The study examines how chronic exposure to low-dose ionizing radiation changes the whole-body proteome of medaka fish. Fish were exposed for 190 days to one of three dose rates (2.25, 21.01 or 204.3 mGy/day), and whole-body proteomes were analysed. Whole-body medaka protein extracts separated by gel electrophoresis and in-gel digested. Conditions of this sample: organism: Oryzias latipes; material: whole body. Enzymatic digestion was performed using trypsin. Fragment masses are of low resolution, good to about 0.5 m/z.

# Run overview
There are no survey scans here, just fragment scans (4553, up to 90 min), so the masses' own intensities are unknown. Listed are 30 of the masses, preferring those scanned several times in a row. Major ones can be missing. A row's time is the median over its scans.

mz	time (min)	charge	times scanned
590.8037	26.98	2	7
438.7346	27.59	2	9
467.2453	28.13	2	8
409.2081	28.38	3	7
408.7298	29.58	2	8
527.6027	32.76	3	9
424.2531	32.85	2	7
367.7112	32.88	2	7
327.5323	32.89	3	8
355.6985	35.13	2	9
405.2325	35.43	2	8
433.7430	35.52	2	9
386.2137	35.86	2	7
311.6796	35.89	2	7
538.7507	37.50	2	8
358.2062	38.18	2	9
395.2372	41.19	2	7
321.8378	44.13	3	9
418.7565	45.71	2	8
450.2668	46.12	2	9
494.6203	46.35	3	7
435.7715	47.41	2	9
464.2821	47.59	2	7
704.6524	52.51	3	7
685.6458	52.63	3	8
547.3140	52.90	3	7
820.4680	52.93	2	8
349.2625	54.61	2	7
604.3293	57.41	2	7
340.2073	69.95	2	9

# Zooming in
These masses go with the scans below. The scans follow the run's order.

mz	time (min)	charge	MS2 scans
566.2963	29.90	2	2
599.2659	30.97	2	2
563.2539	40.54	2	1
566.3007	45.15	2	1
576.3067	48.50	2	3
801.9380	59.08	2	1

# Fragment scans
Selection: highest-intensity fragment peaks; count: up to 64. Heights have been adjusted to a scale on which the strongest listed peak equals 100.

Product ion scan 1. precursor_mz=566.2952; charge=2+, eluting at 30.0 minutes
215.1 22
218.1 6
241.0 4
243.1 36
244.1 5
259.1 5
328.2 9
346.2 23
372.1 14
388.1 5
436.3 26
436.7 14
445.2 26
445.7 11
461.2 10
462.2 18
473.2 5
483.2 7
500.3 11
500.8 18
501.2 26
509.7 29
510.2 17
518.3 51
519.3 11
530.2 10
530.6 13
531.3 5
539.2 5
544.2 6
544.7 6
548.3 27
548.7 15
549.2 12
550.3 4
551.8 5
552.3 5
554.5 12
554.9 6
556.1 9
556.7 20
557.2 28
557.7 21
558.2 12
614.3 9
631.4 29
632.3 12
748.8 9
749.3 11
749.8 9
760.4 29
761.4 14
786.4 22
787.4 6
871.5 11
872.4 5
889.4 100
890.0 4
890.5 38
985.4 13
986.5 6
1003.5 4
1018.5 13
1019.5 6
Proposed peptides:
1. IEEELGDKAK [0.99]
Fragment annotation: 218.1 is y2 | 346.2 is y3 | 461.2 is y4 | 518.3 is y5 | 631.4 is y6 | 760.4 is y7 | 889.4 is y8 | 445.2 is y8^2+ | 1018.5 is y9 | 509.7 is y9^2+ | 243.1 is b2 | 372.1 is b3 | 501.2 is b4 | 614.3 is b5 | 786.4 is b7 | 985.4 is b9 | 328.2 is y3-H2O | 500.3 is y5-H2O | 871.5 is y8-H2O | 483.2 is b4-H2O | 215.1 is a2 | 473.2 is a4 | 557.2 is p-H2O^2+ | 519.3 is y5 isotope | 632.3 is y6 isotope | 761.4 is y7 isotope | 787.4 is b7 isotope | 986.5 is b9 isotope | 1019.5 is y9 isotope

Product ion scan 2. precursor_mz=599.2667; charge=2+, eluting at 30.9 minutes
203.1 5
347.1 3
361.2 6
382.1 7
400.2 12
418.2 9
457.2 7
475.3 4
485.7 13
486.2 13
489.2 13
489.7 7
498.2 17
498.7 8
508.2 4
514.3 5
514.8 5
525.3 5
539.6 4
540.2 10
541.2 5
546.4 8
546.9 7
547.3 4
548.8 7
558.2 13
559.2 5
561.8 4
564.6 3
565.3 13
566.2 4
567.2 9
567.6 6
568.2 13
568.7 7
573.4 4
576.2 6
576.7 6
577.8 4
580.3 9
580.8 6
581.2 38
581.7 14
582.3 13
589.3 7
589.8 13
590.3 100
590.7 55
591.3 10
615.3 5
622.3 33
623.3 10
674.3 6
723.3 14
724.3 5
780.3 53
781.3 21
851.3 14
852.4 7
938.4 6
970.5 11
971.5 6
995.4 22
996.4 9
Proposed peptides:
1. STASAGTGGM(ox)WR [0.98]
Fragment annotation: 361.2 is y2 | 508.2 is y3 | 565.3 is y4 | 622.3 is y5 | 723.3 is y6 | 780.3 is y7 | 851.3 is y8 | 938.4 is y9 | 347.1 is b4 | 418.2 is b5 | 475.3 is b6 | 576.2 is b7 | 400.2 is b5-H2O | 457.2 is b6-H2O | 558.2 is b7-H2O | 615.3 is b8-H2O | 995.4 is a11 | 590.3 is p-H2O^2+ | 559.2 is b7-H2O isotope | 566.2 is y4 isotope | 623.3 is y5 isotope | 724.3 is y6 isotope | 781.3 is y7 isotope | 852.4 is y8 isotope

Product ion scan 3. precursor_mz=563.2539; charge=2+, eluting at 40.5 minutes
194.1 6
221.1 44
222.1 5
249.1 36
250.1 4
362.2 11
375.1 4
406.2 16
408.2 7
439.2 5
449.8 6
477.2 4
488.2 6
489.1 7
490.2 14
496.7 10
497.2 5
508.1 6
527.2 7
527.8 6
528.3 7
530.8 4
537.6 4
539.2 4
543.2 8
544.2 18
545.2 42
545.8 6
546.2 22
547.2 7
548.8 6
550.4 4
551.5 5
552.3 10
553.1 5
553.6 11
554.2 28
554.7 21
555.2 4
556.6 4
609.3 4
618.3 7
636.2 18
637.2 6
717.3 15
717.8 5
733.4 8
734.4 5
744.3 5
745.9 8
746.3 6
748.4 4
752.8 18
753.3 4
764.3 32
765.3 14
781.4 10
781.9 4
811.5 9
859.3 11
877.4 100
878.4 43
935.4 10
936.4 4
Proposed peptides:
1. TFLKAGDSDGD [0.99]
Fragment annotation: 508.1 is y5 | 636.2 is y7 | 764.3 is y8 | 877.4 is y9 | 439.2 is y9^2+ | 249.1 is b2 | 362.2 is b3 | 490.2 is b4 | 618.3 is b6 | 733.4 is b7 | 935.4 is b9 | 496.7 is b10^2+ | 375.1 is y4-H2O | 746.3 is y8-H2O | 859.3 is y9-H2O | 544.2 is b5-NH3 | 221.1 is a2 | 554.2 is p-H2O^2+ | 637.2 is y7 isotope | 734.4 is b7 isotope | 765.3 is y8 isotope | 878.4 is y9 isotope | 936.4 is b9 isotope

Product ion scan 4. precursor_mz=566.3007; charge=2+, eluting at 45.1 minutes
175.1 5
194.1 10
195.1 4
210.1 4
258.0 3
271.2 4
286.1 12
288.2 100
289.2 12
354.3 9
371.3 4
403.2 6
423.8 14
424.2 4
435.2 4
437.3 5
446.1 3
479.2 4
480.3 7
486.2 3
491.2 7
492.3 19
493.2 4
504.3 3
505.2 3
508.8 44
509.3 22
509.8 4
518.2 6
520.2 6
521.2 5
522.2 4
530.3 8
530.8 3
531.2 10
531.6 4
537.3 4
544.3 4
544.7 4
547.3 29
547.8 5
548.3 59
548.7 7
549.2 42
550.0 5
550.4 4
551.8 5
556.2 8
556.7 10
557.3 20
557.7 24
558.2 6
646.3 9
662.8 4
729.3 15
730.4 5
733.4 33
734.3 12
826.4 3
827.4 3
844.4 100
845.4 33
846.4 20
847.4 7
Proposed peptides:
1. DGIISKDDLR [0.99]
Fragment annotation: 175.1 is y1 | 288.2 is y2 | 403.2 is y3 | 518.2 is y4 | 646.3 is y5 | 733.4 is y6 | 846.4 is y7 | 423.8 is y7^2+ | 480.3 is y8^2+ | 508.8 is y9^2+ | 286.1 is b3 | 486.2 is b5 | 729.3 is b7 | 844.4 is b8 | 271.2 is y2-NH3 | 826.4 is b8-H2O | 827.4 is b8-NH3 | 258.0 is a3 | 371.3 is a4 | 557.3 is p-H2O^2+ | 730.4 is b7 isotope | 734.3 is y6 isotope | 845.4 is b8 isotope | 847.4 is y7 isotope

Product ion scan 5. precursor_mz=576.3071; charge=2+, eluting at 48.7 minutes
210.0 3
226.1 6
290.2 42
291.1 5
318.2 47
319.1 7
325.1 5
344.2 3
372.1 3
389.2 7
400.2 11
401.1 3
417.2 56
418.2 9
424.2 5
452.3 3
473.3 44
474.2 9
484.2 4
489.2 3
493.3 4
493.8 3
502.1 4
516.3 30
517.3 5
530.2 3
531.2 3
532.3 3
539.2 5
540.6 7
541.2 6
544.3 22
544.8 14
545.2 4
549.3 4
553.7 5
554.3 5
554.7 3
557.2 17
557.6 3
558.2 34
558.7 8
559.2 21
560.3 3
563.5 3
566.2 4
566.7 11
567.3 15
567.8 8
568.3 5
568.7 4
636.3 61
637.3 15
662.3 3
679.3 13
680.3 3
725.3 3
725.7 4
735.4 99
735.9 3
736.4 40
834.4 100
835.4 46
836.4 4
Proposed peptides:
1. GM(ox)LVVYPQTK [0.98]
Fragment annotation: 473.3 is y4 | 636.3 is y5 | 735.4 is y6 | 834.4 is y7 | 318.2 is b3 | 417.2 is b4 | 516.3 is b5 | 679.3 is b6 | 400.2 is b4-NH3 | 290.2 is a3 | 389.2 is a4 | 567.3 is p-H2O^2+ | 401.1 is b4-NH3 isotope | 418.2 is b4 isotope | 474.2 is y4 isotope | 517.3 is b5 isotope | 637.3 is y5 isotope | 680.3 is b6 isotope | 835.4 is y7 isotope

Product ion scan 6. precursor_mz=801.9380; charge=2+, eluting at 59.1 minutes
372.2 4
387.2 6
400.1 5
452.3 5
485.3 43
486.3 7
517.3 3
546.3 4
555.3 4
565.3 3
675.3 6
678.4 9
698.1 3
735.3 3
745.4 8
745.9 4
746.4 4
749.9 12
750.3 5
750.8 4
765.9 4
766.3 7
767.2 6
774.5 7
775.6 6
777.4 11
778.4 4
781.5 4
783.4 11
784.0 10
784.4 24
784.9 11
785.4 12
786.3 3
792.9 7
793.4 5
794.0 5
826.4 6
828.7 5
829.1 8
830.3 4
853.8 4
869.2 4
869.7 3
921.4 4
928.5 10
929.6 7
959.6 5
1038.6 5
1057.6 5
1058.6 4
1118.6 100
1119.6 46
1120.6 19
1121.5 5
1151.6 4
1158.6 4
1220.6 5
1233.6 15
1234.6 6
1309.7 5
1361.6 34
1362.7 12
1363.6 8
Proposed peptides:
1. LKGADPEDVILSAFK [0.99]
Fragment annotation: 452.3 is y4 | 678.4 is y6 | 777.4 is y7 | 1118.6 is y10 | 1233.6 is y11 | 1361.6 is y13 | 745.4 is y14^2+ | 485.3 is b5 | 826.4 is b8 | 1038.6 is b10 | 1151.6 is b11 | 1309.7 is b13 | 1220.6 is b12-H2O | 792.9 is p-H2O^2+ | 486.3 is b5 isotope | 778.4 is y7 isotope | 1119.6 is y10 isotope | 1234.6 is y11 isotope | 1362.7 is y13 isotope

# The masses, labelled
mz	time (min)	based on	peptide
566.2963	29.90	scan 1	IEEELGDKAK
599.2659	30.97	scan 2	STASAGTGGM(ox)WR
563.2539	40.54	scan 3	TFLKAGDSDGD
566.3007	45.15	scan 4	DGIISKDDLR
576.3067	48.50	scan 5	GM(ox)LVVYPQTK
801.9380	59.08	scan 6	LKGADPEDVILSAFK